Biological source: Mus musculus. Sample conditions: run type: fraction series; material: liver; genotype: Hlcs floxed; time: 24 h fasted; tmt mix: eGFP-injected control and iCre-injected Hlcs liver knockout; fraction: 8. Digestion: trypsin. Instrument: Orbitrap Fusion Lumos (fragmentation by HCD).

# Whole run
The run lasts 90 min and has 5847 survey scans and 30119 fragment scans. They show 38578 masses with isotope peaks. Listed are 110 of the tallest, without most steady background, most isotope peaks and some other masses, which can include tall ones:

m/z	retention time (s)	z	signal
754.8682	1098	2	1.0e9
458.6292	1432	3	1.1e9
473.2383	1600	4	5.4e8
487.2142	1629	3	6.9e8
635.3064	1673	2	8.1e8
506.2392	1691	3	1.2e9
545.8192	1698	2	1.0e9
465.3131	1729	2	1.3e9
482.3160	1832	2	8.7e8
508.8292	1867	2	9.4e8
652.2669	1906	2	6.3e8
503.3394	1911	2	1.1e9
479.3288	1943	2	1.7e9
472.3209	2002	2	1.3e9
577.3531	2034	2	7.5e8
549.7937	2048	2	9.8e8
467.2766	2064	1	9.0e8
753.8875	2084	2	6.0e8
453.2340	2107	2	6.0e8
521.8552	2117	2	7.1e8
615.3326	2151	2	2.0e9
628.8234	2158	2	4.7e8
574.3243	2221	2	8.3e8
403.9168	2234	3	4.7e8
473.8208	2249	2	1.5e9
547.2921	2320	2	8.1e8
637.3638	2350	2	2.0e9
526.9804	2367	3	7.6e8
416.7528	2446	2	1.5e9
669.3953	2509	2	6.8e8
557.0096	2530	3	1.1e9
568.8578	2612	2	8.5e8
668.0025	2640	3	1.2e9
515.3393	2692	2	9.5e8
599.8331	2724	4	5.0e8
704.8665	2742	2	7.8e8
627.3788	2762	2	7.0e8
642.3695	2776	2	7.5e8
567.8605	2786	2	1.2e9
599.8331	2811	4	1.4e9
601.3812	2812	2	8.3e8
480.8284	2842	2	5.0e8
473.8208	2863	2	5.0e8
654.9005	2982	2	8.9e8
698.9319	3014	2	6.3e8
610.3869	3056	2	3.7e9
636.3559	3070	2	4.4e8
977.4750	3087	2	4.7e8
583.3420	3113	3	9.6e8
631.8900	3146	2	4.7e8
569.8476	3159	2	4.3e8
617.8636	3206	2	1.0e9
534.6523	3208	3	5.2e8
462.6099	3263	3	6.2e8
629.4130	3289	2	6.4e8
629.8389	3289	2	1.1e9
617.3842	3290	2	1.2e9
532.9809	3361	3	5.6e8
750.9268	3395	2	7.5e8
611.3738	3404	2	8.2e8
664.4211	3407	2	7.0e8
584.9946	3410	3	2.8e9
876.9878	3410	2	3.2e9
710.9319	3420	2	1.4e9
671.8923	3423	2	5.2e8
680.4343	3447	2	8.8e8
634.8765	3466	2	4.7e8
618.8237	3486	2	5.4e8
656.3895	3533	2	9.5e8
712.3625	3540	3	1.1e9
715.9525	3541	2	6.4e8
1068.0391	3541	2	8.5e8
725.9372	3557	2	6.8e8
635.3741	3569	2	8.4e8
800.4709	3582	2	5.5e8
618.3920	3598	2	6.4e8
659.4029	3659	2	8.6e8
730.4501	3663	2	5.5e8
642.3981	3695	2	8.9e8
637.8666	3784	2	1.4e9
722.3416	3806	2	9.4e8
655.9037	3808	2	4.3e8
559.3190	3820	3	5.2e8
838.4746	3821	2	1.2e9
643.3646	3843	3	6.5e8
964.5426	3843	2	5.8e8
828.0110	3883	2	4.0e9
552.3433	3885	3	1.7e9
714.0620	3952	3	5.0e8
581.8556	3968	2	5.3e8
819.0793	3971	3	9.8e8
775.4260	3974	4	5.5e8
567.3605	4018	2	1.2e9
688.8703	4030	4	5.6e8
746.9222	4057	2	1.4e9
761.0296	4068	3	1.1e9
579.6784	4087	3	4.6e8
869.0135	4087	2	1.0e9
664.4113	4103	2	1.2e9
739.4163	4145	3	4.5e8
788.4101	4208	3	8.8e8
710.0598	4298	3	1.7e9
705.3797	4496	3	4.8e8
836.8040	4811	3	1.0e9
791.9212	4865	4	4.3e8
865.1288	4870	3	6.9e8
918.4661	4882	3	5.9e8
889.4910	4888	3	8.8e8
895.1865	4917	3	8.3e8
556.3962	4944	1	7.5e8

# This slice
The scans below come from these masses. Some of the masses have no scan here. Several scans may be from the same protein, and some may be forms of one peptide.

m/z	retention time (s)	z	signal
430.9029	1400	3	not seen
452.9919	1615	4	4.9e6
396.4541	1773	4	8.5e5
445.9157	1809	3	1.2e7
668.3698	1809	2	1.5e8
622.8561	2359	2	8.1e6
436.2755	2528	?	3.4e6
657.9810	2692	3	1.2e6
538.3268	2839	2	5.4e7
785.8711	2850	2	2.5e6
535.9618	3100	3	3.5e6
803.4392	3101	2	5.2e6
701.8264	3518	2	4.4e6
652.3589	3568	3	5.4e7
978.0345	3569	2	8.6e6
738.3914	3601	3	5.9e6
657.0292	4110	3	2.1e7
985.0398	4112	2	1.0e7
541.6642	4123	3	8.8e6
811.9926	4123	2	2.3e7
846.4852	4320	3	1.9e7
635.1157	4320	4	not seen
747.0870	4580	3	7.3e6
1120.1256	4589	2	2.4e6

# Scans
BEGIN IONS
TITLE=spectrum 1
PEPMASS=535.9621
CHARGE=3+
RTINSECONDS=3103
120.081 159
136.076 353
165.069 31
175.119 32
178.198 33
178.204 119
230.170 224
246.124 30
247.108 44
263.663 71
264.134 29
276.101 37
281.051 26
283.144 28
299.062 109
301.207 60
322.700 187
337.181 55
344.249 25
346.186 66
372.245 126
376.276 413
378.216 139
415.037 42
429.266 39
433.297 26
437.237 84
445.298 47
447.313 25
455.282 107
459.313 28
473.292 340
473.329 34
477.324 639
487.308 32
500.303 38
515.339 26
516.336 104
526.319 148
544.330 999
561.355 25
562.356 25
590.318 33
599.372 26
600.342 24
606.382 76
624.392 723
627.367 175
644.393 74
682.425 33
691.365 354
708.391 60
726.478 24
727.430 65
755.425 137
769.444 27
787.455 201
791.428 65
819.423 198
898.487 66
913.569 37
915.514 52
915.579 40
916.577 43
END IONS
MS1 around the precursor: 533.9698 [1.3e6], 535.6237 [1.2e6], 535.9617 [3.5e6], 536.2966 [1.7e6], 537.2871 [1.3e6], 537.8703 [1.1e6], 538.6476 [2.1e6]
Possible sequences:
1. (tmt)-AATAM(ox)QYFTK(tmt) (99%)
From: GTP cyclohydrolase 1 (Gch1, Q05915)
Marked peaks:
- y(1), 376.276
- y(2), 477.324
- y(3), 624.392
- y(4), 787.455
- y(5), 915.514
- b(1), 301.207
- b(2), 372.245
- b(3), 473.292
- b(4), 544.330
- b(5), 691.365
- b(6), 819.423
- y(2)-H2O, 459.313
- y(3)-H2O, 606.382
- y(4)-H2O, 769.444
- y(5)-NH3, 898.487
- b(3)-H2O, 455.282
- b(4)-H2O, 526.319
- b(5)-CH4SO, 627.367
- b(6)-CH4SO, 755.425
- a(2), 344.249
- a(3), 445.298
- a(4), 516.336
- a(6), 791.428
- int. M(ox)Q, 276.101
- imm(F), 120.081
- imm(Y), 136.076
- whole tag, 230.170

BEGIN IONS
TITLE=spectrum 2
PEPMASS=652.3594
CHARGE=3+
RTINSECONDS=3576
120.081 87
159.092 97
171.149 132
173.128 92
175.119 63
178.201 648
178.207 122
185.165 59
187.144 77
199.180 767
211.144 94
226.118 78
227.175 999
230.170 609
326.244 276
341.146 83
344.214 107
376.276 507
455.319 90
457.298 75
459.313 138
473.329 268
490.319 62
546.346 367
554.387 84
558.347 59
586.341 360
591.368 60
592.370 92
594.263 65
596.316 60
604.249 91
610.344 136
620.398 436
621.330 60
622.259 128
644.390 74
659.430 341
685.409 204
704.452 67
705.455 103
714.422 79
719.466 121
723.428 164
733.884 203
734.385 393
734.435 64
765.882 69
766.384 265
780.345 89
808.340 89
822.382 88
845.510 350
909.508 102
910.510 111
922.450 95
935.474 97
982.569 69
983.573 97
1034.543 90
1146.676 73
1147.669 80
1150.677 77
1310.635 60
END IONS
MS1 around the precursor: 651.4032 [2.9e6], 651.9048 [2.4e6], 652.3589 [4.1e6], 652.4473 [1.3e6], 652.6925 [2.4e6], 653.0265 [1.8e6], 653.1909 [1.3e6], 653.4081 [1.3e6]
Possible sequences:
1. LLVVPQDGSHWLSM(ox)K(tmt) (99%)
From: UDP-glucuronosyltransferase 1A6 (Ugt1a6, Q64435)
Marked peaks:
- y(1), 376.276
- y(3), 610.344
- y(4), 723.428
- y(11)^2+, 765.882
- b(2), 227.175
- b(3), 326.244
- b(9), 909.508
- y(2)-CH4SO, 459.313
- y(3)-CH4SO, 546.346
- y(4)-CH4SO, 659.430
- y(5)-CH4SO, 845.510
- y(6)-CH4SO, 982.569
- y(11)-CH4SO^2+, 733.884
- a(2), 199.180
- int. PQD, 341.146
- int. PQDGSH, 622.259
- imm(W), 159.092
- whole tag, 230.170
- b(9) isotope, 910.510

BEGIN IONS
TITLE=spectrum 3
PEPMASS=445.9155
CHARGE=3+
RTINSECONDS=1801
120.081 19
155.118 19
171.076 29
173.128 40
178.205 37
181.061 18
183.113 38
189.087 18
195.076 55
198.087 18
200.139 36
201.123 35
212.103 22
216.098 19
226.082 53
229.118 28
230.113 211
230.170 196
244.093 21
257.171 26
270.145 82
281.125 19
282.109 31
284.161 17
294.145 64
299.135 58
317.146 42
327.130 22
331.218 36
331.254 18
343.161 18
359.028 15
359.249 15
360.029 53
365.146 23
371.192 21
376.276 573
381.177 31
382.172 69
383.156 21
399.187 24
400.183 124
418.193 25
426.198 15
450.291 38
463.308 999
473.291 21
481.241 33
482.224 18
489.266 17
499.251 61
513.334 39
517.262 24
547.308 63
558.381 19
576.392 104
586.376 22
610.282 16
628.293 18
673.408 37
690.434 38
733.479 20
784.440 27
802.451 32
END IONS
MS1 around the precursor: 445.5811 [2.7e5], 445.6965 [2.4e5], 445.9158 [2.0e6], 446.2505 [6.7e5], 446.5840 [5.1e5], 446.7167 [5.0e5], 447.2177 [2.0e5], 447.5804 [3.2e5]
Possible sequences:
1. TQSTVENLSK(tmt) (99%)
From: Glycerol kinase (Gk, Q64516)
Marked peaks:
- y(1), 376.276
- y(2), 463.308
- y(3), 576.392
- y(4), 690.434
- b(2), 230.113
- b(3), 317.146
- b(4), 418.193
- b(5), 517.262
- y(1)-NH3, 359.249
- y(3)-H2O, 558.381
- y(4)-NH3, 673.408
- y(5)-NH3, 802.451
- b(2)-H2O, 212.103
- b(3)-H2O, 299.135
- b(4)-H2O, 400.183
- b(5)-H2O, 499.251
- b(6)-H2O, 628.293
- a(5), 489.266
- int. ST-H2O, 171.076
- int. TV-CO, 173.128
- int. TV-H2O, 183.113
- int. ST, 189.087
- int. QS-H2O, 198.087
- int. TV, 201.123
- int. QS, 216.098
- int. EN-H2O, 226.082
- int. VE, 229.118
- int. EN, 244.093
- int. VEN, 343.161
- whole tag, 230.170

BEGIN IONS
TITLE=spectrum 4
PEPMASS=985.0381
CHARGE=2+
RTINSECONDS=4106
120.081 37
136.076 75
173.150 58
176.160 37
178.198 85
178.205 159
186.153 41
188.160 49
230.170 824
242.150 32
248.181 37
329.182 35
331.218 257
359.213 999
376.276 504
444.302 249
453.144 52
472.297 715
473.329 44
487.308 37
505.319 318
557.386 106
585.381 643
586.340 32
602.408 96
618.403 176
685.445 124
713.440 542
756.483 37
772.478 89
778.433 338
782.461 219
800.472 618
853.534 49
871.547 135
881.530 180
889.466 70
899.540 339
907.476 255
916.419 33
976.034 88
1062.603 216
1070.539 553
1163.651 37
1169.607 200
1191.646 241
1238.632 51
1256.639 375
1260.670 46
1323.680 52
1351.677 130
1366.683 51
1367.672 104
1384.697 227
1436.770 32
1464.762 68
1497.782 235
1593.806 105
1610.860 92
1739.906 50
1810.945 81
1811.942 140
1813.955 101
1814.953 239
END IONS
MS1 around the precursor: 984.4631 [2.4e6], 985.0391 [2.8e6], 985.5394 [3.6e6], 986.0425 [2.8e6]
Possible sequences:
1. (tmt)-EILQSVYEC(cam)IEK(tmt) (99%)
From: Glycerol kinase (Gk, Q64516)
Marked peaks:
- y(1), 376.276
- y(2), 505.319
- y(3), 618.403
- y(4), 778.433
- y(5), 907.476
- y(6), 1070.539
- y(7), 1169.607
- y(8), 1256.639
- y(9), 1384.697
- y(10), 1497.782
- y(11), 1610.860
- b(1), 359.213
- b(2), 472.297
- b(3), 585.381
- b(4), 713.440
- b(5), 800.472
- b(6), 899.540
- b(7), 1062.603
- b(8), 1191.646
- b(9), 1351.677
- b(10), 1464.762
- b(11), 1593.806
- y(2)-H2O, 487.308
- y(5)-H2O, 889.466
- y(8)-H2O, 1238.632
- y(9)-H2O, 1366.683
- y(9)-NH3, 1367.672
- b(5)-H2O, 782.461
- b(6)-H2O, 881.530
- a(1), 331.218
- a(2), 444.302
- a(3), 557.386
- a(4), 685.445
- a(5), 772.478
- a(6), 871.547
- a(8), 1163.651
- a(9), 1323.680
- a(10), 1436.770
- precursor-H2O^2+, 976.034
- int. LQ, 242.150
- int. LQS, 329.182
- int. YEC(cam), 453.144
- imm(Y), 136.076
- whole tag, 230.170

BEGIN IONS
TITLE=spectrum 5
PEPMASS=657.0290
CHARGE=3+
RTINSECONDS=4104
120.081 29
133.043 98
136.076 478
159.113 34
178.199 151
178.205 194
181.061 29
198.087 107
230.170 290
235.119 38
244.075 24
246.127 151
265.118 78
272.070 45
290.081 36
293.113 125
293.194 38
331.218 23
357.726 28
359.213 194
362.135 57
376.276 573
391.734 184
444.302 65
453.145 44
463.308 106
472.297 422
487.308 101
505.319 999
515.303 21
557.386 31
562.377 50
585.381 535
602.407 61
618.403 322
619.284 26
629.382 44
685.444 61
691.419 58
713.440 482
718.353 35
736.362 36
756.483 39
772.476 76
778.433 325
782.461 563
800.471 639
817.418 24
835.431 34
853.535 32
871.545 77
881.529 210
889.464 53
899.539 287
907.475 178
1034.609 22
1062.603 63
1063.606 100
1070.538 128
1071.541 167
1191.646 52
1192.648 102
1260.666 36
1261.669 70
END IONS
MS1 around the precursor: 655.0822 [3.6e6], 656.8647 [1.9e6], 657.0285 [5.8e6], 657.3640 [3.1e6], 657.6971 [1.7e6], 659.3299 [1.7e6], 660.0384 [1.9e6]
The same neutral mass as scan 4, at another charge and at about the same time. Recurring here: scan 4's b(7), b(8), y(1), y(2), y(3), y(4), y(5) and y(6).
Possible sequences:
1. (tmt)-EILQSVYEC(cam)IEK(tmt) (99%)
From: Glycerol kinase (Gk, Q64516)
Marked peaks:
- y(1), 376.276
- y(2), 505.319
- y(3), 618.403
- y(4), 778.433
- y(5), 907.475
- y(6), 1070.538
- b(1), 359.213
- b(2), 472.297
- b(3), 585.381
- b(4), 713.440
- b(5), 800.471
- b(6), 899.539
- b(7), 1062.603
- b(8), 1191.646
- y(2)-H2O, 487.308
- y(5)-H2O, 889.464
- b(5)-H2O, 782.461
- b(6)-H2O, 881.529
- a(1), 331.218
- a(2), 444.302
- a(3), 557.386
- a(4), 685.444
- a(5), 772.476
- a(6), 871.545
- a(7), 1034.609
- int. YE-CO, 265.118
- int. EC(cam)-H2O, 272.070
- int. EC(cam), 290.081
- int. YE, 293.113
- int. YEC(cam), 453.145
- imm(C(cam)), 133.043
- imm(Y), 136.076
- whole tag, 230.170
- y(6) isotope, 1071.541

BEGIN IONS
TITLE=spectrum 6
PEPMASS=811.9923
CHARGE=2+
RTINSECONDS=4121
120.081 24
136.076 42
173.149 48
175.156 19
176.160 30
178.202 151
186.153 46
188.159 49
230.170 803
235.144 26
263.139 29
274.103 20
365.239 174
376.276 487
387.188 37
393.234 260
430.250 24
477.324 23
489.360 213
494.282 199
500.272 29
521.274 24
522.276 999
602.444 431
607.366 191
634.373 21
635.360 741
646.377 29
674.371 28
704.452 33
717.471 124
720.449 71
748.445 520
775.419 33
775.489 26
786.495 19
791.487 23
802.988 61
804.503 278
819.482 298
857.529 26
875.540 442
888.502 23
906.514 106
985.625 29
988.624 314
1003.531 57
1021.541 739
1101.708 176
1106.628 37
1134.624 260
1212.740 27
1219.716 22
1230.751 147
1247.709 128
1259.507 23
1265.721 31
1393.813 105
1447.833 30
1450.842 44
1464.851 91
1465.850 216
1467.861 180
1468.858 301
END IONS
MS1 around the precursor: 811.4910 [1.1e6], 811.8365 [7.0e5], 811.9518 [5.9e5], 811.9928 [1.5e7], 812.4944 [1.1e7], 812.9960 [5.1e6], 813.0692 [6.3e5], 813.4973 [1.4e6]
Possible sequences:
1. (tmt)-YEIIASDLLK(tmt) (99%)
From: UDP-glucuronosyltransferase 1A6 (Ugt1a6, Q64435)
Marked peaks:
- y(1), 376.276
- y(2), 489.360
- y(3), 602.444
- y(4), 717.471
- y(5), 804.503
- y(6), 875.540
- y(7), 988.624
- y(8), 1101.708
- y(9), 1230.751
- b(1), 393.234
- b(2), 522.276
- b(3), 635.360
- b(4), 748.445
- b(5), 819.482
- b(6), 906.514
- b(7), 1021.541
- b(8), 1134.624
- b(9), 1247.709
- y(5)-H2O, 786.495
- y(6)-H2O, 857.529
- y(9)-H2O, 1212.740
- b(6)-H2O, 888.502
- b(7)-H2O, 1003.531
- a(1), 365.239
- a(2), 494.282
- a(3), 607.366
- a(4), 720.449
- a(5), 791.487
- a(8), 1106.628
- a(9), 1219.716
- precursor-H2O^2+, 802.988
- int. ASD, 274.103
- int. IASD, 387.188
- imm(Y), 136.076
- whole tag, 230.170

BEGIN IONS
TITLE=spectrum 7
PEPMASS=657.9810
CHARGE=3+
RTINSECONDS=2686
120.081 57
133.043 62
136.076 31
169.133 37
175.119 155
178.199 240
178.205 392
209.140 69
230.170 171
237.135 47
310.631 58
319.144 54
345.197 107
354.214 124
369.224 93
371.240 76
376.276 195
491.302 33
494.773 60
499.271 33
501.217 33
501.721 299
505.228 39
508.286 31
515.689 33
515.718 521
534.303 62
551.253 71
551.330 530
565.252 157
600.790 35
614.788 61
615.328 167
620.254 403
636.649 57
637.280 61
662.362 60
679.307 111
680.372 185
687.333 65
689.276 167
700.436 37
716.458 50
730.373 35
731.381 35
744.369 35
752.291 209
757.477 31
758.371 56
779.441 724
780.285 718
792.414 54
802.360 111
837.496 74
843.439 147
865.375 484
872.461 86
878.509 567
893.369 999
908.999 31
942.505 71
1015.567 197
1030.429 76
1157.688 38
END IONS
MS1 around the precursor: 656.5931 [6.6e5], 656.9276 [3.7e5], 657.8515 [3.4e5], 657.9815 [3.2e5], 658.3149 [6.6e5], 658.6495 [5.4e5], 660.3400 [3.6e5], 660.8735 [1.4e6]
Possible sequences:
1. (tmt)-DC(cam)DC(cam)LHVVEPM(ox)PVR (99%)
From: Transmembrane protein 9B (Tmem9b, Q9JJR8)
Marked peaks:
- y(1), 175.119
- y(3), 371.240
- y(5), 615.328
- y(6), 744.369
- y(7), 843.439
- y(8), 942.505
- b(1), 345.197
- b(2), 505.228
- b(3), 620.254
- b(4), 780.285
- b(5), 893.369
- b(6), 1030.429
- b(6)^2+, 515.718
- b(7)^2+, 565.252
- b(8)^2+, 614.788
- b(9)^2+, 679.307
- y(3)-NH3, 354.214
- y(5)-CH4SO, 551.330
- y(6)-CH4SO, 680.372
- y(7)-CH4SO, 779.441
- y(8)-CH4SO, 878.509
- y(9)-CH4SO, 1015.567
- a(4), 752.291
- a(5), 865.375
- precursor-CH4SO^3+, 636.649
- imm(C(cam)), 133.043
- whole tag, 230.170

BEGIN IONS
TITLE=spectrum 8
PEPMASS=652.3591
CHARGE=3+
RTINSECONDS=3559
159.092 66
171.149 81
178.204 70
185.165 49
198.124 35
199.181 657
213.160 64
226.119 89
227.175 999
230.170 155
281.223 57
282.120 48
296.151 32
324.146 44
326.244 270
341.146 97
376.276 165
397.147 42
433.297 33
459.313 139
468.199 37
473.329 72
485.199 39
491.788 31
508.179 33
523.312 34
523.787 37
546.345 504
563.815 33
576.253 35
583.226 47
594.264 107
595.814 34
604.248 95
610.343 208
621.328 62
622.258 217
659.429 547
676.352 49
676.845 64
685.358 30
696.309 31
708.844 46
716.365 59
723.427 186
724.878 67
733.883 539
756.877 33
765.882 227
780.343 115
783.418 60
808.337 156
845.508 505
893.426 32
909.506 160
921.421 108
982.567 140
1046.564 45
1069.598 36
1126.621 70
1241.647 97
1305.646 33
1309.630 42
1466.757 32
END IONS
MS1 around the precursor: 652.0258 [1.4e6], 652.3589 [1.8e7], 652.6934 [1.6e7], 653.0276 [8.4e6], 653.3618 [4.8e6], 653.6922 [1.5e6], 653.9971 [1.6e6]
The same precursor as scan 2 and at about the same time. Shared peaks include scan 2's b(2), b(3), b(9), y(1), y(3), y(4) and y(11)^2+.
Possible sequences:
1. LLVVPQDGSHWLSM(ox)K(tmt) (99%)
From: UDP-glucuronosyltransferase 1A6 (Ugt1a6, Q64435)
Marked peaks:
- y(1), 376.276
- y(2), 523.312
- y(3), 610.343
- y(4), 723.427
- y(8)^2+, 595.814
- y(9), 1305.646
- y(11)^2+, 765.882
- b(2), 227.175
- b(3), 326.244
- b(9), 909.506
- b(10), 1046.564
- b(10)^2+, 523.787
- y(2)-CH4SO, 459.313
- y(3)-CH4SO, 546.345
- y(4)-CH4SO, 659.429
- y(5)-CH4SO, 845.508
- y(6)-CH4SO, 982.567
- y(7)-CH4SO, 1069.598
- y(8)-CH4SO, 1126.621
- y(8)-CH4SO^2+, 563.815
- y(9)-CH4SO, 1241.647
- y(10)-NH3^2+, 708.844
- y(11)-CH4SO, 1466.757
- y(11)-CH4SO^2+, 733.883
- y(11)-H2O^2+, 756.877
- a(2), 199.181
- int. GSH, 282.120
- int. PQD, 341.146
- int. DGSH, 397.147
- int. GSHW, 468.199
- int. PQDGS, 485.199
- int. PQDGSH, 622.258
- imm(W), 159.092
- whole tag, 230.170

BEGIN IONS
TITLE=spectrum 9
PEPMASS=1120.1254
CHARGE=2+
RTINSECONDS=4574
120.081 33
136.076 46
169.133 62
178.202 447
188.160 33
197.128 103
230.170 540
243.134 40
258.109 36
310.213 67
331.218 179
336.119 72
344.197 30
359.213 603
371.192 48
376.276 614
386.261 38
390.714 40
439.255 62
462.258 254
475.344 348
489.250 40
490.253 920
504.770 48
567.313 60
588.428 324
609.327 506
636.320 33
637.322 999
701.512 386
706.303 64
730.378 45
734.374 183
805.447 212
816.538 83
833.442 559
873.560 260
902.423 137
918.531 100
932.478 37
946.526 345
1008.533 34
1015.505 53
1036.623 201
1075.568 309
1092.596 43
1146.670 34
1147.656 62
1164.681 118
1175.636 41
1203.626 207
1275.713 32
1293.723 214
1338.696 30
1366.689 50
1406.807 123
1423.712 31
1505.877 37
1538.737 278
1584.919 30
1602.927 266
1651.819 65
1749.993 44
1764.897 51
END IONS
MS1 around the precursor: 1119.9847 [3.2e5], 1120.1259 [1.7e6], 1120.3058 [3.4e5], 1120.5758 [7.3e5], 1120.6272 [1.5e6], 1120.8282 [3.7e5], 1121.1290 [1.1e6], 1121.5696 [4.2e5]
Possible sequences:
1. (tmt)-EMFPVIEQYGDILVK(tmt) (99%)
From: Cytochrome P450 3A11 (Cyp3a11, Q64459) (or a close relative)
Marked peaks:
- y(1), 376.276
- y(2), 475.344
- y(3), 588.428
- y(4), 701.512
- y(5), 816.538
- y(6), 873.560
- y(7), 1036.623
- y(8), 1164.681
- y(9), 1293.723
- y(10), 1406.807
- y(11), 1505.877
- y(12), 1602.927
- y(13), 1749.993
- b(1), 359.213
- b(2), 490.253
- b(3), 637.322
- b(4), 734.374
- b(5), 833.442
- b(6), 946.526
- b(7), 1075.568
- b(8), 1203.626
- b(9), 1366.689
- b(10), 1423.712
- b(11), 1538.737
- b(12), 1651.819
- b(13), 1764.897
- y(8)-H2O, 1146.670
- y(8)-NH3, 1147.656
- y(9)-H2O, 1275.713
- y(12)-H2O, 1584.919
- a(1), 331.218
- a(2), 462.258
- a(3), 609.327
- a(5), 805.447
- a(6), 918.531
- a(8), 1175.636
- a(9), 1338.696
- int. PV-CO, 169.133
- int. PV, 197.128
- int. IE, 243.134
- int. EQ, 258.109
- int. PVI, 310.213
- int. YGD, 336.119
- int. FPV, 344.197
- int. IEQ, 371.192
- int. PVIE, 439.255
- int. PVIEQ, 567.313
- int. PVIEQY, 730.378
- imm(F), 120.081
- imm(Y), 136.076
- whole tag, 230.170

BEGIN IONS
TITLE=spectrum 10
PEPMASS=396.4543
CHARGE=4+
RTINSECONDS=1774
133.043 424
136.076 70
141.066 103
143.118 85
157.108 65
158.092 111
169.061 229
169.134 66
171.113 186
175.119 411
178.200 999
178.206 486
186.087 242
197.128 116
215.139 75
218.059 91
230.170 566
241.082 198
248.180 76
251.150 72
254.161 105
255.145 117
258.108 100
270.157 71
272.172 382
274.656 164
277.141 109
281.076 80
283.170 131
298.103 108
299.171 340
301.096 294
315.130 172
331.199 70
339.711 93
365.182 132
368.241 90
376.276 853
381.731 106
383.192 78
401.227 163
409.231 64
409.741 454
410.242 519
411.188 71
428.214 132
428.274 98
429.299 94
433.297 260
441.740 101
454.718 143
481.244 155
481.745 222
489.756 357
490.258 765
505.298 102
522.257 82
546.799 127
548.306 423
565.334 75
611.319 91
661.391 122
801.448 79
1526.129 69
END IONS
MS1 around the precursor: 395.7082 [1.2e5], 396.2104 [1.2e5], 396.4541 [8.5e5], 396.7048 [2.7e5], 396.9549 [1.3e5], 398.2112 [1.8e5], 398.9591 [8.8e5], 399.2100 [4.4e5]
Possible sequences:
1. LGQELC(cam)GM(ox)LHRPR (99%)
From: Protein flightless-1 homolog (Flii, Q9JJ28)
Marked peaks:
- y(1), 175.119
- y(2), 272.172
- y(3), 428.274
- y(4), 565.334
- y(4)^2+, 283.170
- y(5)^2+, 339.711
- y(7)^2+, 441.740
- b(2), 171.113
- b(3), 299.171
- b(4), 428.214
- y(1)-H2O, 157.108
- y(1)-NH3, 158.092
- y(2)-H2O, 254.161
- y(2)-NH3, 255.145
- y(4)-NH3, 548.306
- y(4)-NH3^2+, 274.656
- y(5)-NH3, 661.391
- y(5)-NH3^2+, 331.199
- y(7)-CH4SO^2+, 409.741
- b(4)-NH3, 411.188
- a(2), 143.118
- int. GQE, 315.130
- imm(C(cam)), 133.043

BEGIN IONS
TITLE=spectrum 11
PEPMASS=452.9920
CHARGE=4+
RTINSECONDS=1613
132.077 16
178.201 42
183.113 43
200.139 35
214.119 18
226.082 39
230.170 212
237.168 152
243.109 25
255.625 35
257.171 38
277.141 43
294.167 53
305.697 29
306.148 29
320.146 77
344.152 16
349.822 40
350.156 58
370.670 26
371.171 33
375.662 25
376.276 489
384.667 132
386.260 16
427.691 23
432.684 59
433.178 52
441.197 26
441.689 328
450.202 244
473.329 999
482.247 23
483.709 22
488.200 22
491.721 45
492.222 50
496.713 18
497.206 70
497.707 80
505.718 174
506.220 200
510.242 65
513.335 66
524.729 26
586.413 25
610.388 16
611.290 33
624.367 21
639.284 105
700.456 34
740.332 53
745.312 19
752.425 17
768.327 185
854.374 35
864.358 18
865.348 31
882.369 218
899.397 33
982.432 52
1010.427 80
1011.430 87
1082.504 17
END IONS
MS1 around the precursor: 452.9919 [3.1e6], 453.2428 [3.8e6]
Possible sequences:
1. HRSEEENQVNLPK(tmt) (99%)
From: GTP cyclohydrolase 1 (Gch1, Q05915)
Marked peaks:
- y(1), 376.276
- y(2), 473.329
- y(2)^2+, 237.168
- y(3), 586.413
- y(4), 700.456
- b(2), 294.167
- b(4), 510.242
- b(4)^2+, 255.625
- b(5), 639.284
- b(5)^2+, 320.146
- b(6), 768.327
- b(6)^2+, 384.667
- b(7), 882.369
- b(7)^2+, 441.689
- b(8), 1010.427
- b(8)^2+, 505.718
- b(2)-NH3, 277.141
- b(6)-H2O^2+, 375.662
- b(7)-H2O, 864.358
- b(7)-NH3, 865.348
- b(7)-H2O^2+, 432.684
- b(7)-NH3^2+, 433.178
- b(8)-H2O^2+, 496.713
- b(8)-NH3^2+, 497.206
- a(4), 482.247
- a(5), 611.290
- a(6), 740.332
- a(7), 854.374
- a(8), 982.432
- int. VN, 214.119
- int. NQ, 243.109
- whole tag, 230.170
- b(8)-NH3^2+ isotope, 497.707
- b(8)^2+ isotope, 506.220
- b(8) isotope, 1011.430

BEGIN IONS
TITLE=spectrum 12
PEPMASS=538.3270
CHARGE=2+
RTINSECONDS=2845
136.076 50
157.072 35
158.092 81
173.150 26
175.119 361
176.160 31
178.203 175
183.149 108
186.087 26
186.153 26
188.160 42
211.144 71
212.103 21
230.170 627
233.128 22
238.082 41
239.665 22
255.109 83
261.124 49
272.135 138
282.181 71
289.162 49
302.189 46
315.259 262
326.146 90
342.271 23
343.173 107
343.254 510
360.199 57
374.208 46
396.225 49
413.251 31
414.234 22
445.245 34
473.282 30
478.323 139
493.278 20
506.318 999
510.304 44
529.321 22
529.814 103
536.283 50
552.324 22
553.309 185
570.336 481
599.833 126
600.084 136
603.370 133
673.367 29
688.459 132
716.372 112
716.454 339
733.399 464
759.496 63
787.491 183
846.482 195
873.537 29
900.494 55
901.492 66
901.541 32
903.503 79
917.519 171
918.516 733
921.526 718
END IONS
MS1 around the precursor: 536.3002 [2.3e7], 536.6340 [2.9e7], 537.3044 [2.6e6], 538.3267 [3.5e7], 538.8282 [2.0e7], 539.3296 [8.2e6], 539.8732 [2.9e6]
Possible sequences:
1. (tmt)-LYPIANR (99%)
From: Cytochrome P450 3A11 (Cyp3a11, Q64459)
Marked peaks:
- y(1), 175.119
- y(2), 289.162
- y(3), 360.199
- y(4), 473.282
- y(5), 570.336
- y(6), 733.399
- b(1), 343.254
- b(2), 506.318
- b(3), 603.370
- b(4), 716.454
- b(5), 787.491
- b(6), 901.541
- y(1)-NH3, 158.092
- y(2)-NH3, 272.135
- y(3)-NH3, 343.173
- y(5)-NH3, 553.309
- y(6)-NH3, 716.372
- a(1), 315.259
- a(2), 478.323
- a(4), 688.459
- a(5), 759.496
- a(6), 873.537
- precursor-H2O^2+, 529.321
- precursor-NH3^2+, 529.814
- int. PI-CO, 183.149
- int. AN, 186.087
- int. PI, 211.144
- int. YP-CO, 233.128
- int. YP, 261.124
- int. PIA, 282.181
- int. YPI, 374.208
- int. PIAN, 396.225
- int. YPIA, 445.245
- imm(Y), 136.076
- whole tag, 230.170

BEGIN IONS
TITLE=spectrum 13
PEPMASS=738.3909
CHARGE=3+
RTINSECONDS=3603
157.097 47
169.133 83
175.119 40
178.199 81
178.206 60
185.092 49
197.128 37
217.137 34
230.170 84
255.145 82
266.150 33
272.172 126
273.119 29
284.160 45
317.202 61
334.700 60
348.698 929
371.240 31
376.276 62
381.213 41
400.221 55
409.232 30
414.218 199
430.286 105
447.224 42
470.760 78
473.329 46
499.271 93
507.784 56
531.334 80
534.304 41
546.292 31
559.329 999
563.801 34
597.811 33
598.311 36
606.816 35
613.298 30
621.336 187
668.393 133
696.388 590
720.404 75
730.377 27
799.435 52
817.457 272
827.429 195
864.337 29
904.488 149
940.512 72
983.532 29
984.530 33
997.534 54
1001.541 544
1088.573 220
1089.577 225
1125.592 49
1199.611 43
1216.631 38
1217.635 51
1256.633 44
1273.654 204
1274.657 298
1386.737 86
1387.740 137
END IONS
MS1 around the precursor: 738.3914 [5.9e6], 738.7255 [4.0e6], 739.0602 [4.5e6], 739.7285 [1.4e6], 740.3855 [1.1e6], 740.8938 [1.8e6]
Possible sequences:
1. (tmt)-SLEHMLGQSPSPVSYVPR (99%)
From: UDP-glucuronosyltransferase 1A6 (Ugt1a6, Q64435)
Marked peaks:
- y(1), 175.119
- y(2), 272.172
- y(3), 371.240
- y(4), 534.304
- y(5), 621.336
- y(6), 720.404
- y(7), 817.457
- y(7)^2+, 409.232
- y(8), 904.488
- y(9), 1001.541
- y(10), 1088.573
- y(11), 1216.631
- y(12), 1273.654
- y(13), 1386.737
- b(1), 317.202
- b(2), 430.286
- b(3), 559.329
- b(4), 696.388
- b(4)^2+, 348.698
- b(5), 827.429
- b(5)^2+, 414.218
- b(6), 940.512
- b(6)^2+, 470.760
- b(7), 997.534
- b(7)^2+, 499.271
- b(8), 1125.592
- b(9)^2+, 606.816
- y(2)-NH3, 255.145
- y(9)-H2O, 983.532
- y(11)-NH3, 1199.611
- y(12)-NH3, 1256.633
- b(9)-H2O^2+, 597.811
- a(3), 531.334
- a(4), 668.393
- a(5), 799.435
- int. SP-CO, 157.097
- int. PV-CO, 169.133
- int. SP, 185.092
- int. PV, 197.128
- int. SPV-H2O, 266.150
- int. GQS, 273.119
- int. SPV, 284.160
- int. PSPV, 381.213
- int. PVSY, 447.224
- int. PVSYV, 546.292
- whole tag, 230.170
- b(9)-H2O^2+ isotope, 598.311
- y(9)-H2O isotope, 984.530
- y(10) isotope, 1089.577
- y(11) isotope, 1217.635
- y(12) isotope, 1274.657
- y(13) isotope, 1387.740

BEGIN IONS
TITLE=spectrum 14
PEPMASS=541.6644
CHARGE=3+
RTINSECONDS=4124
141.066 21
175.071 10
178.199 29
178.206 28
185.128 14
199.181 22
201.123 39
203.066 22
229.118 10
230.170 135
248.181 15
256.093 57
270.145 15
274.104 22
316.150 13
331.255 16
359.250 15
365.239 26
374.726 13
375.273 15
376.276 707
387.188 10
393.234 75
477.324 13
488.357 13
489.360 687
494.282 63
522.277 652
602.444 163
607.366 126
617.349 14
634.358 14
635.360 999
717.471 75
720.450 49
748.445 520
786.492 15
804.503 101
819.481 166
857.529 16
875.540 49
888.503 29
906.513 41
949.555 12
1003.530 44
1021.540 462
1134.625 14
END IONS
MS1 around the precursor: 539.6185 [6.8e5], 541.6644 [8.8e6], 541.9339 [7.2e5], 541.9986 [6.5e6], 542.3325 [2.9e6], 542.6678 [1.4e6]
The same neutral mass as scan 6, at another charge and at about the same time. Shared peaks include scan 6's b(7), b(8), y(1), y(2), y(3), y(4), y(5) and y(6).
Possible sequences:
1. (tmt)-YEIIASDLLK(tmt) (99%)
From: UDP-glucuronosyltransferase 1A6 (Ugt1a6, Q64435)
Marked peaks:
- y(1), 376.276
- y(2), 489.360
- y(3), 602.444
- y(4), 717.471
- y(5), 804.503
- y(6), 875.540
- b(1), 393.234
- b(2), 522.277
- b(3), 635.360
- b(4), 748.445
- b(5), 819.481
- b(6), 906.513
- b(7), 1021.540
- b(8), 1134.625
- y(1)-NH3, 359.250
- y(5)-H2O, 786.492
- y(6)-H2O, 857.529
- b(3)-H2O, 617.349
- b(6)-H2O, 888.503
- b(7)-H2O, 1003.530
- a(1), 365.239
- a(2), 494.282
- a(3), 607.366
- a(4), 720.450
- int. SD-CO, 175.071
- int. IA, 185.128
- int. DL-CO, 201.123
- int. SD, 203.066
- int. DL, 229.118
- int. ASD-H2O, 256.093
- int. ASD, 274.104
- int. SDL, 316.150
- int. IASD, 387.188
- whole tag, 230.170

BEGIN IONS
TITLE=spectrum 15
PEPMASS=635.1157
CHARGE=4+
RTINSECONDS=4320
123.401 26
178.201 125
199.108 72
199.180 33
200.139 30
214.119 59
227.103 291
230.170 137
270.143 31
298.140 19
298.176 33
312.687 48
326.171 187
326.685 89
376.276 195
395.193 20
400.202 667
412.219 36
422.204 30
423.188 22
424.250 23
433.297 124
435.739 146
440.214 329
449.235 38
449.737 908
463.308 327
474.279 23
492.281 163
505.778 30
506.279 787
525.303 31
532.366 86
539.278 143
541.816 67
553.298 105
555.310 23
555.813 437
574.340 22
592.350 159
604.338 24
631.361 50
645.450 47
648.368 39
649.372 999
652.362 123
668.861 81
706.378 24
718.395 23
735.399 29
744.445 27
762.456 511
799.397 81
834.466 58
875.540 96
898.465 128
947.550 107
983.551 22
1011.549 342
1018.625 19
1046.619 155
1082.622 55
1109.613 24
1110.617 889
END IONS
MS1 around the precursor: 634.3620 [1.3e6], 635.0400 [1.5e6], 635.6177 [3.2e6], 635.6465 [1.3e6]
Possible sequences:
1. (tmt)-GHDIM(ox)VLVPEVNLLLGESK(tmt) (99%)
From: UDP-glucuronosyltransferase 1A6 (Ugt1a6, Q64435)
Marked peaks:
- y(1), 376.276
- y(2), 463.308
- y(3), 592.350
- y(4), 649.372
- y(5), 762.456
- y(6), 875.540
- b(2), 424.250
- b(3), 539.278
- b(3)^2+, 270.143
- b(4), 652.362
- b(4)^2+, 326.685
- b(5), 799.397
- b(5)^2+, 400.202
- b(6), 898.465
- b(6)^2+, 449.737
- b(7), 1011.549
- b(7)^2+, 506.279
- b(8), 1110.617
- b(8)^2+, 555.813
- b(9)^2+, 604.338
- b(10)^2+, 668.861
- b(11)^2+, 718.395
- y(3)-H2O, 574.340
- y(4)-H2O, 631.361
- y(5)-H2O, 744.445
- b(5)-CH4SO, 735.399
- b(6)-CH4SO, 834.466
- b(7)-CH4SO, 947.550
- b(8)-CH4SO, 1046.619
- a(7), 983.551
- a(8), 1082.622
- int. PE-CO, 199.108
- int. VN, 214.119
- int. PE, 227.103
- int. VPE, 326.171
- int. PEVN, 440.214
- int. PEVNL, 553.298
- whole tag, 230.170

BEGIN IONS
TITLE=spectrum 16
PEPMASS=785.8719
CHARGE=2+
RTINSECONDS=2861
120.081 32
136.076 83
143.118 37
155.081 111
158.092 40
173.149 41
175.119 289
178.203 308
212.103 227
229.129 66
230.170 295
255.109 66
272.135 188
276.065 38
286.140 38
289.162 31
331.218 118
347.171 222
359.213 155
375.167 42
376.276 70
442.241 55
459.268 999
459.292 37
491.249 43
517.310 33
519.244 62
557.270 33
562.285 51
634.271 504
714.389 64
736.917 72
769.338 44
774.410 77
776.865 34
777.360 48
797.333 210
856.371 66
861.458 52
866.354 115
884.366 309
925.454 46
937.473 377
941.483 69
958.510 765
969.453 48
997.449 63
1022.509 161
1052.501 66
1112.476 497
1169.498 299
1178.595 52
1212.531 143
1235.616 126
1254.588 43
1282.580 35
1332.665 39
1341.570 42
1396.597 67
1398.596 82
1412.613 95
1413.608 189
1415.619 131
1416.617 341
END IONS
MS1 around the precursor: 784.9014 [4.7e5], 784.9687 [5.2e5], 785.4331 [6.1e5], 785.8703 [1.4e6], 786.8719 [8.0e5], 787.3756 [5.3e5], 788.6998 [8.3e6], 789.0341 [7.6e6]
Possible sequences:
1. (tmt)-EC(cam)DYSIDGINR (99%)
From: Talin 2 (Tln2, A0A1L1SQ51)
Marked peaks:
- y(1), 175.119
- y(2), 289.162
- y(4), 459.268
- y(7), 774.410
- y(8), 937.473
- y(9), 1052.501
- y(10), 1212.531
- b(1), 359.213
- b(2), 519.244
- b(3), 634.271
- b(4), 797.333
- b(5), 884.366
- b(6), 997.449
- b(7), 1112.476
- b(8), 1169.498
- b(9), 1282.580
- y(1)-NH3, 158.092
- y(2)-NH3, 272.135
- y(4)-NH3, 442.241
- y(5)-NH3, 557.270
- b(5)-H2O, 866.354
- a(1), 331.218
- a(2), 491.249
- a(4), 769.338
- a(5), 856.371
- a(6), 969.453
- a(9), 1254.588
- precursor-H2O^2+, 776.865
- precursor-NH3^2+, 777.360
- int. C(cam)D, 276.065
- int. IDG, 286.140
- imm(Y), 136.076
- whole tag, 230.170

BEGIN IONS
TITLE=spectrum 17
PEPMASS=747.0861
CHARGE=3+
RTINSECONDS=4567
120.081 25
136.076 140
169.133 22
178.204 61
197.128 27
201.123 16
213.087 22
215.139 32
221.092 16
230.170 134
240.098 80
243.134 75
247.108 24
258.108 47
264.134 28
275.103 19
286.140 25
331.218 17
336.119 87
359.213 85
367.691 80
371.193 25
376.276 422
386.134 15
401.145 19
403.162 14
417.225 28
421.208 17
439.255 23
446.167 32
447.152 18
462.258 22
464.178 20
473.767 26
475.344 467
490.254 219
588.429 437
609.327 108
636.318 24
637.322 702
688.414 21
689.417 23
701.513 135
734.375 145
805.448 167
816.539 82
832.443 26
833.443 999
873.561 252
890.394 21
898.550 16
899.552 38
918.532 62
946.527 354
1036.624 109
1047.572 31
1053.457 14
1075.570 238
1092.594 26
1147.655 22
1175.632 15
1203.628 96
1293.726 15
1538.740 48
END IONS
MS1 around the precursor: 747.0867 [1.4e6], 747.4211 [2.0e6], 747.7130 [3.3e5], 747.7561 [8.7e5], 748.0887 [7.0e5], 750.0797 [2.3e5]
The same neutral mass as scan 9, at another charge and at about the same time. The peaks in common include scan 9's y(1), y(2), y(3), y(4), y(5), y(6), y(7) and y(9).
Possible sequences:
1. (tmt)-EMFPVIEQYGDILVK(tmt) (99%)
From: Cytochrome P450 3A11 (Cyp3a11, Q64459) (or a close relative)
Marked peaks:
- y(1), 376.276
- y(2), 475.344
- y(3), 588.429
- y(4), 701.513
- y(5), 816.539
- y(6), 873.561
- y(7), 1036.624
- y(9), 1293.726
- b(1), 359.213
- b(2), 490.254
- b(3), 637.322
- b(4), 734.375
- b(5), 833.443
- b(6), 946.527
- b(7), 1075.570
- b(8), 1203.628
- b(11), 1538.740
- y(8)-NH3, 1147.655
- a(1), 331.218
- a(2), 462.258
- a(3), 609.327
- a(5), 805.448
- a(6), 918.532
- a(7), 1047.572
- a(8), 1175.632
- int. PV-CO, 169.133
- int. PV, 197.128
- int. IE-CO, 215.139
- int. YG, 221.092
- int. EQ-H2O, 240.098
- int. IE, 243.134
- int. EQ, 258.108
- int. GDI, 286.140
- int. YGD, 336.119
- int. IEQ, 371.193
- int. PVIE, 439.255
- int. QYGD, 464.178
- imm(F), 120.081
- imm(Y), 136.076
- whole tag, 230.170

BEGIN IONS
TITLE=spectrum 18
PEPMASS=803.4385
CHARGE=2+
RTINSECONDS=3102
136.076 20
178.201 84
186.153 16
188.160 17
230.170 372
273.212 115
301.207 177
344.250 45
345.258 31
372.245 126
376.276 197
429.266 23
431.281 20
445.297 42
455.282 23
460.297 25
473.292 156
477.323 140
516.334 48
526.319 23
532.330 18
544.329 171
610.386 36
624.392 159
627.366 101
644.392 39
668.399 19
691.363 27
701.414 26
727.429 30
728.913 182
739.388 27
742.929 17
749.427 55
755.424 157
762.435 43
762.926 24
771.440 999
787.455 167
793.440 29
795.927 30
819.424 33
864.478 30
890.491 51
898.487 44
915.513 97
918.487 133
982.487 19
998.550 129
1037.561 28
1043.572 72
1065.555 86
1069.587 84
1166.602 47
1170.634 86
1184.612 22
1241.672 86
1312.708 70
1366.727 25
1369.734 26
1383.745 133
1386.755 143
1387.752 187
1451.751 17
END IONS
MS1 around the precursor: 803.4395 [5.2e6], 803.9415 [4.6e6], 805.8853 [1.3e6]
The same neutral mass as scan 1, at another charge and at about the same time. Recurring here: that scan's b(4), b(5), b(6), y(1), y(2), y(3), y(4) and y(5).
Possible sequences:
1. (tmt)-AATAM(ox)QYFTK(tmt) (99%)
From: GTP cyclohydrolase 1 (Gch1, Q05915)
Marked peaks:
- y(1), 376.276
- y(2), 477.323
- y(3), 624.392
- y(4), 787.455
- y(5), 915.513
- b(1), 301.207
- b(2), 372.245
- b(3), 473.292
- b(4), 544.329
- b(5), 691.363
- b(6), 819.424
- b(7), 982.487
- y(2)-NH3, 460.297
- y(5)-NH3, 898.487
- y(6)-CH4SO, 998.550
- y(7)-CH4SO, 1069.587
- y(8)-CH4SO, 1170.634
- y(9)-CH4SO, 1241.672
- b(3)-H2O, 455.282
- b(4)-H2O, 526.319
- b(5)-CH4SO, 627.366
- b(6)-CH4SO, 755.424
- b(7)-CH4SO, 918.487
- b(8)-CH4SO, 1065.555
- b(9)-CH4SO, 1166.602
- a(1), 273.212
- a(2), 344.250
- a(3), 445.297
- a(4), 516.334
- precursor-CH4SO^2+, 771.440
- imm(Y), 136.076
- whole tag, 230.170

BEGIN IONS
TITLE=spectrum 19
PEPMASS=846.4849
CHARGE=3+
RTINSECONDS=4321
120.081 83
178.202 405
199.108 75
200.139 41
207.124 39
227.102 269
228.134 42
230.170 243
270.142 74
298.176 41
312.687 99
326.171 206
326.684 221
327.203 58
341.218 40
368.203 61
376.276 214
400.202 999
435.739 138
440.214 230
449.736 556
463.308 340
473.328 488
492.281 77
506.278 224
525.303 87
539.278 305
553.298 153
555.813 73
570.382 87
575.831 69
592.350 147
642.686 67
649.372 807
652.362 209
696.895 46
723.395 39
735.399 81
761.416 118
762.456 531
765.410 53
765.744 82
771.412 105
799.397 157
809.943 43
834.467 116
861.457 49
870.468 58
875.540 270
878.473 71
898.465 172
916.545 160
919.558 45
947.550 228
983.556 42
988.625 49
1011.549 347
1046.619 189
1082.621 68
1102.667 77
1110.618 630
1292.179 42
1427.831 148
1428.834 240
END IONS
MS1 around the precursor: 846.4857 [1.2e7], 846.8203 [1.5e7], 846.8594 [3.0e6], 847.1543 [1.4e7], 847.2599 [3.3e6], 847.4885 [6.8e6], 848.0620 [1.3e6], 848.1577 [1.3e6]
Same neutral mass as scan 15, at another charge and at about the same time. Recurring here: that scan's b(8), b(8)^2+, y(1), y(2), y(3), y(4), y(5) and y(6).
Possible sequences:
1. (tmt)-GHDIM(ox)VLVPEVNLLLGESK(tmt) (99%)
From: UDP-glucuronosyltransferase 1A6 (Ugt1a6, Q64435)
Marked peaks:
- y(1), 376.276
- y(2), 463.308
- y(3), 592.350
- y(4), 649.372
- y(5), 762.456
- y(6), 875.540
- y(7), 988.625
- y(8), 1102.667
- y(11), 1427.831
- b(3), 539.278
- b(3)^2+, 270.142
- b(4), 652.362
- b(4)^2+, 326.684
- b(5), 799.397
- b(5)^2+, 400.202
- b(6), 898.465
- b(6)^2+, 449.736
- b(7), 1011.549
- b(7)^2+, 506.278
- b(8), 1110.618
- b(8)^2+, 555.813
- b(5)-CH4SO, 735.399
- b(6)-CH4SO, 834.467
- b(7)-CH4SO, 947.550
- b(8)-CH4SO, 1046.619
- a(6), 870.468
- a(7), 983.556
- a(8), 1082.621
- int. PE-CO, 199.108
- int. NL-CO, 200.139
- int. PE, 227.102
- int. NL, 228.134
- int. VPE, 326.171
- int. VNL, 327.203
- int. NLL, 341.218
- int. PEVN, 440.214
- int. PEVNL, 553.298
- whole tag, 230.170
- y(11) isotope, 1428.834

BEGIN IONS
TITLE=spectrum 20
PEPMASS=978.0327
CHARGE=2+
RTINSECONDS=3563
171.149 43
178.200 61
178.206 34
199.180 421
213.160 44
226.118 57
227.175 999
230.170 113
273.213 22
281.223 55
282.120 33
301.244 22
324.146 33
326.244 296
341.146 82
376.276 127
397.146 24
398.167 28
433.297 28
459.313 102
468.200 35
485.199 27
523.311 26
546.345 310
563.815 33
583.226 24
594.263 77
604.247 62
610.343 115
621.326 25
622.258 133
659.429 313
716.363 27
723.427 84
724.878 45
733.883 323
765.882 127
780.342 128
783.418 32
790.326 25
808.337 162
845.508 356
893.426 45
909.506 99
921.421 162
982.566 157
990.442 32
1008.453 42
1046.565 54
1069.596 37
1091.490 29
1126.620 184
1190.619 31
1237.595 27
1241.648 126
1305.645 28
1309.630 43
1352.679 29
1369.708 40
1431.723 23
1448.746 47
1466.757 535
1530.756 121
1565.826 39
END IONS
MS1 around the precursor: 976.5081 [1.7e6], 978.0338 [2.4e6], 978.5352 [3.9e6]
Same neutral mass as scan 8, in a different charge state and at about the same time. Recurring here: that scan's b(9), b(10), y(1), y(2), y(3), y(4), y(9) and y(11)^2+.
Possible sequences:
1. LLVVPQDGSHWLSM(ox)K(tmt) (99%)
From: UDP-glucuronosyltransferase 1A6 (Ugt1a6, Q64435)
Marked peaks:
- y(1), 376.276
- y(2), 523.311
- y(3), 610.343
- y(4), 723.427
- y(8), 1190.619
- y(9), 1305.645
- y(11), 1530.756
- y(11)^2+, 765.882
- b(2), 227.175
- b(3), 326.244
- b(9), 909.506
- b(10), 1046.565
- y(2)-CH4SO, 459.313
- y(3)-CH4SO, 546.345
- y(4)-CH4SO, 659.429
- y(5)-CH4SO, 845.508
- y(6)-CH4SO, 982.566
- y(7)-CH4SO, 1069.596
- y(8)-CH4SO, 1126.620
- y(9)-CH4SO, 1241.648
- y(10)-CH4SO, 1369.708
- y(11)-CH4SO, 1466.757
- y(11)-CH4SO^2+, 733.883
- y(12)-CH4SO, 1565.826
- a(2), 199.180
- int. GSH, 282.120
- int. PQD, 341.146
- int. DGSH, 397.146
- int. PQDG, 398.167
- int. GSHW, 468.200
- int. PQDGS, 485.199
- int. PQDGSH, 622.258
- whole tag, 230.170

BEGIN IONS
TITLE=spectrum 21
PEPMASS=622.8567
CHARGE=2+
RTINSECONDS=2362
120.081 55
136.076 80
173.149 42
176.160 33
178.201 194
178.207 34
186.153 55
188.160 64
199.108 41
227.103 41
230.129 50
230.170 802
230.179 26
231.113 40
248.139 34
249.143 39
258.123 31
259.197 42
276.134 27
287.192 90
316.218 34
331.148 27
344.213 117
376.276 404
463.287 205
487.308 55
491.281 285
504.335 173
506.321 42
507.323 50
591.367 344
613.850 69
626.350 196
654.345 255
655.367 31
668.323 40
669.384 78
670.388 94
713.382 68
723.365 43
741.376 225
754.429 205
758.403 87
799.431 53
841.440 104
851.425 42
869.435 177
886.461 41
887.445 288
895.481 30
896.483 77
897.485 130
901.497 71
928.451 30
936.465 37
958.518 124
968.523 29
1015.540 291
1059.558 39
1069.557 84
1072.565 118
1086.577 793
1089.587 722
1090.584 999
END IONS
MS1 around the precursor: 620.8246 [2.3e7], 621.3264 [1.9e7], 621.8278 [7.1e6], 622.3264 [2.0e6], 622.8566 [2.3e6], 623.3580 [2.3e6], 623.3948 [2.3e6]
Possible sequences:
1. (tmt)-GGFYSQK(tmt) (99%)
From: Cyclic GMP-AMP phosphodiesterase SMPDL3A (Smpdl3a, P70158)
Marked peaks:
- y(1), 376.276
- y(2), 504.335
- y(3), 591.367
- y(4), 754.429
- y(5), 901.497
- y(6), 958.518
- b(1), 287.192
- b(2), 344.213
- b(3), 491.281
- b(4), 654.345
- b(5), 741.376
- b(6), 869.435
- y(2)-NH3, 487.308
- b(5)-H2O, 723.365
- b(6)-H2O, 851.425
- a(1), 259.197
- a(2), 316.218
- a(3), 463.287
- a(4), 626.350
- a(5), 713.382
- a(6), 841.440
- precursor-H2O^2+, 613.850
- imm(F), 120.081
- imm(Y), 136.076
- whole tag, 230.170

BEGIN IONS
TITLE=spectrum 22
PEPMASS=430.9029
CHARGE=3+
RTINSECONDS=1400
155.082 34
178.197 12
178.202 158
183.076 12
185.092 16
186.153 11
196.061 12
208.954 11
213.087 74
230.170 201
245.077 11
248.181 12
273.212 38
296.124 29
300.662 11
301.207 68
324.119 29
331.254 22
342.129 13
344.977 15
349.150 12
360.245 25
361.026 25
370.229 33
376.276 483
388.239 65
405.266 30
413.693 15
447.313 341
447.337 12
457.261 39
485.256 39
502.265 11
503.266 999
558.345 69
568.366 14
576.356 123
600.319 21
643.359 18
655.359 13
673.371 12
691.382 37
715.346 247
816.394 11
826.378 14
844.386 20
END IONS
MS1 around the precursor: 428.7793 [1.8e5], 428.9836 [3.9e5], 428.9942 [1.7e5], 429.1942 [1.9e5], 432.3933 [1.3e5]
Possible sequences:
1. (tmt)-ASDPDEAK(tmt) (99%)
From: Protein flightless-1 homolog (Flii, Q9JJ28)
Marked peaks:
- y(1), 376.276
- y(2), 447.313
- y(3), 576.356
- y(4), 691.382
- b(1), 301.207
- b(2), 388.239
- b(3), 503.266
- b(4), 600.319
- b(5), 715.346
- b(6), 844.386
- y(3)-H2O, 558.345
- y(4)-H2O, 673.371
- b(2)-H2O, 370.229
- b(3)-H2O, 485.256
- b(6)-H2O, 826.378
- a(1), 273.212
- a(2), 360.245
- a(6), 816.394
- int. DP-CO, 185.092
- int. DP, 213.087
- int. DE, 245.077
- int. PDE-H2O, 324.119
- int. PDE, 342.129
- whole tag, 230.170

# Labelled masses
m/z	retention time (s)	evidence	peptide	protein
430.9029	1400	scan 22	(tmt)-ASDPDEAK(tmt)	Flii
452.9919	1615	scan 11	HRSEEENQVNLPK(tmt)	Gch1
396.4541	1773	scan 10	LGQELC(cam)GM(ox)LHRPR	Flii
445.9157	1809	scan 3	TQSTVENLSK(tmt)	Gk
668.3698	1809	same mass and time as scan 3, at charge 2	TQSTVENLSK(tmt)	Gk
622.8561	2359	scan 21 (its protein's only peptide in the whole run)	(tmt)-GGFYSQK(tmt)	Smpdl3a (rests on one peptide)
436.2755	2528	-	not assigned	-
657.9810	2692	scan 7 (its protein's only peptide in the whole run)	(tmt)-DC(cam)DC(cam)LHVVEPM(ox)PVR	Tmem9b (rests on one peptide)
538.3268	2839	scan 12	(tmt)-LYPIANR	Cyp3a11
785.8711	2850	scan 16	(tmt)-EC(cam)DYSIDGINR	Tln2
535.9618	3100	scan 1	(tmt)-AATAM(ox)QYFTK(tmt)	Gch1
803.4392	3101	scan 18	(tmt)-AATAM(ox)QYFTK(tmt)	Gch1
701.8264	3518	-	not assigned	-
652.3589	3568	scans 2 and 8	LLVVPQDGSHWLSM(ox)K(tmt)	Ugt1a6
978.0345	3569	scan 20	LLVVPQDGSHWLSM(ox)K(tmt)	Ugt1a6
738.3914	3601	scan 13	(tmt)-SLEHMLGQSPSPVSYVPR	Ugt1a6
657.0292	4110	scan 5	(tmt)-EILQSVYEC(cam)IEK(tmt)	Gk
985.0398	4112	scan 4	(tmt)-EILQSVYEC(cam)IEK(tmt)	Gk
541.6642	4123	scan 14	(tmt)-YEIIASDLLK(tmt)	Ugt1a6
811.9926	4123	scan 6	(tmt)-YEIIASDLLK(tmt)	Ugt1a6
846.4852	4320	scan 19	(tmt)-GHDIM(ox)VLVPEVNLLLGESK(tmt)	Ugt1a6
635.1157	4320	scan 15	(tmt)-GHDIM(ox)VLVPEVNLLLGESK(tmt)	Ugt1a6
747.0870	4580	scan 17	(tmt)-EMFPVIEQYGDILVK(tmt)	Cyp3a11 (or a close relative)
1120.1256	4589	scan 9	(tmt)-EMFPVIEQYGDILVK(tmt)	Cyp3a11 (or a close relative)

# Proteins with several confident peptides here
- Scans 1, 11 and 18: 2 peptides of GTP cyclohydrolase 1 (Gch1, Q05915). These scans cover residues 49-61 and 89-98 of its 241 residues.
- Scans 2, 6, 8, 13, 14, 15, 19 and 20: 4 peptides of UDP-glucuronosyltransferase 1A6 (Ugt1a6, Q64435). These scans cover residues 29-43, 53-71, 177-194 and 229-238 of its 531 residues.
- Scans 3, 4 and 5: 2 peptides of Glycerol kinase (Gk, Q64516). These scans cover residues 59-70 and 119-128 of its 559 residues.
- Scans 9, 12 and 17: 2 peptides of Cytochrome P450 3A11 (Cyp3a11, Q64459). These scans cover residues 144-158 and 367-373 of its 504 residues. 1 of the peptides could also come from a close relative.
- Scans 10 and 22: 2 peptides of Protein flightless-1 homolog (Flii, Q9JJ28). These scans cover residues 803-815 and 1110-1117 of its 1271 residues.